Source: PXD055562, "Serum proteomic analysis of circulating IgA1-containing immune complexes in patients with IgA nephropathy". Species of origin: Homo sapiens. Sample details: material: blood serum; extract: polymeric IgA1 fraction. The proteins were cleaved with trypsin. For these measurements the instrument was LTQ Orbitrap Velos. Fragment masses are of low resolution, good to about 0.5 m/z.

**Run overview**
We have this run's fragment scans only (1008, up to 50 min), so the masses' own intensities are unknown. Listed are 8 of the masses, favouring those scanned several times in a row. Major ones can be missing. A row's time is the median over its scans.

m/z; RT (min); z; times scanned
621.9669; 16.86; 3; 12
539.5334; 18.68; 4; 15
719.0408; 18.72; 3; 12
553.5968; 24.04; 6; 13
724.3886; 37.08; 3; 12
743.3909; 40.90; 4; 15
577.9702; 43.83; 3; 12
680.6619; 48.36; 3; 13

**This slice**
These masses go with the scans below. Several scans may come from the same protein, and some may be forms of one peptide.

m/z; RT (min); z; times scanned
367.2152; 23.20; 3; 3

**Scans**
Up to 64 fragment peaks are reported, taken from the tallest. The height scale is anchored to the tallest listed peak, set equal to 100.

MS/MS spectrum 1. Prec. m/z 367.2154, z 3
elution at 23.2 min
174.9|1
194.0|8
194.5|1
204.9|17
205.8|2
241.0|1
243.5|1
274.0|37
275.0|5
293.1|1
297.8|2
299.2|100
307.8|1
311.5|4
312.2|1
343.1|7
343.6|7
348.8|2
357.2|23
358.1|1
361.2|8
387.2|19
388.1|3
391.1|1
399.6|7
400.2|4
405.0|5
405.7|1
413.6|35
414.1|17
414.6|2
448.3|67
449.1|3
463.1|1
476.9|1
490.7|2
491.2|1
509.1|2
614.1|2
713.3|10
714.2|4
Annotation: b8^2 at 413.6, y6^2 or b7^2 at 357.2, prec-18^3 at 361.2, y7^2 at 400.2
Best candidate: QTASPARLQK
Est. probability: 0.45

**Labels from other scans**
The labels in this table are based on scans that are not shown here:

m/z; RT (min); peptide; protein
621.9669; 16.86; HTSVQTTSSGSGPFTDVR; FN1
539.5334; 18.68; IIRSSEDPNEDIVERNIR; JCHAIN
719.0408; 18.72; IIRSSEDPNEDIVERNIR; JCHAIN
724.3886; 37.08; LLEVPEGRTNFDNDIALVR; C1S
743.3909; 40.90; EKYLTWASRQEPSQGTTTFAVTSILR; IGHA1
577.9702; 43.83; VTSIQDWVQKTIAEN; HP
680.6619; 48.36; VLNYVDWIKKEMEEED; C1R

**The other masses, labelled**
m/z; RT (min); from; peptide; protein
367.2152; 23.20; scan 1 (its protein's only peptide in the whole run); QTASPARLQK (only a guess); MCM10, if the peptide is right (rests on one peptide)
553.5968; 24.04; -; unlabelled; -